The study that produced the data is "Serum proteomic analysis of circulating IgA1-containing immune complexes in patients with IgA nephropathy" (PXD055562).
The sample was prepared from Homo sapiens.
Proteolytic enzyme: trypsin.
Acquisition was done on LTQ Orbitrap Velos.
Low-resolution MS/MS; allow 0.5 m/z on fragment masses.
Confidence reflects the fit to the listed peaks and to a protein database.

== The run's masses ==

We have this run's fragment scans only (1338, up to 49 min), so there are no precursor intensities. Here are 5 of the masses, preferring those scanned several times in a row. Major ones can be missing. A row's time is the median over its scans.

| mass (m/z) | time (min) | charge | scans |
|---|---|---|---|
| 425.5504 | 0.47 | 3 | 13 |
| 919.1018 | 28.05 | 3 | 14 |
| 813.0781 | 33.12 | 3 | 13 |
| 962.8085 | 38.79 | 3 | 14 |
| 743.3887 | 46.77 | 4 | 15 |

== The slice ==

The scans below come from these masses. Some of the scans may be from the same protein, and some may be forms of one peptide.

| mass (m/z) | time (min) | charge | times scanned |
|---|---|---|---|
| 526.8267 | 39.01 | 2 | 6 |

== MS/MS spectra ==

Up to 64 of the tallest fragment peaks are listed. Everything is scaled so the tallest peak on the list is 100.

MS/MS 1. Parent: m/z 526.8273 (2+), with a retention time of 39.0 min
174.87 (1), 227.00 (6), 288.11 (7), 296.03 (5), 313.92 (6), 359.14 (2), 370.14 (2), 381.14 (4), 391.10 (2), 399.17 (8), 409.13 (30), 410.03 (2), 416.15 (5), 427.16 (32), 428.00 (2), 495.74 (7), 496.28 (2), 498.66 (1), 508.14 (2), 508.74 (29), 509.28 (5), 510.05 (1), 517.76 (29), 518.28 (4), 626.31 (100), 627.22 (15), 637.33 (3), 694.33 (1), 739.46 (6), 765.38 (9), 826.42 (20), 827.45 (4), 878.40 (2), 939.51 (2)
Peak assignments:
ion	m/z
y2 +LR	288.11
y3 +K	416.15
b6	637.33
b7 +K	765.38
b8 +L	878.40
y3-NH3	399.17
precursor-H2O++	517.76
Top candidate: EVPPTIKLR, 20%; else EVPTPIKLR, 10%
These differ by one swap of neighbours.

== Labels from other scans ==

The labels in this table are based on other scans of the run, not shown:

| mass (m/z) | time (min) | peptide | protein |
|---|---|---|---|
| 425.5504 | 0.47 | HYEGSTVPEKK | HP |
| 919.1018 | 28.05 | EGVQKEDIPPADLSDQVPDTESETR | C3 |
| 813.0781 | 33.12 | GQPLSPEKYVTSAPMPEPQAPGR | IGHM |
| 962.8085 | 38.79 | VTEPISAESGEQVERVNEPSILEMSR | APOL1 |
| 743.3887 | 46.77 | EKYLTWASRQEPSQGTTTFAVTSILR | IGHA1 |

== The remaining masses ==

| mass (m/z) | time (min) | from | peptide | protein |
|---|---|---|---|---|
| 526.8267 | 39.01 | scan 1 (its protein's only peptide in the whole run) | EVPPTIKLR (only a guess) | TTN, if the peptide is right (rests on one peptide) |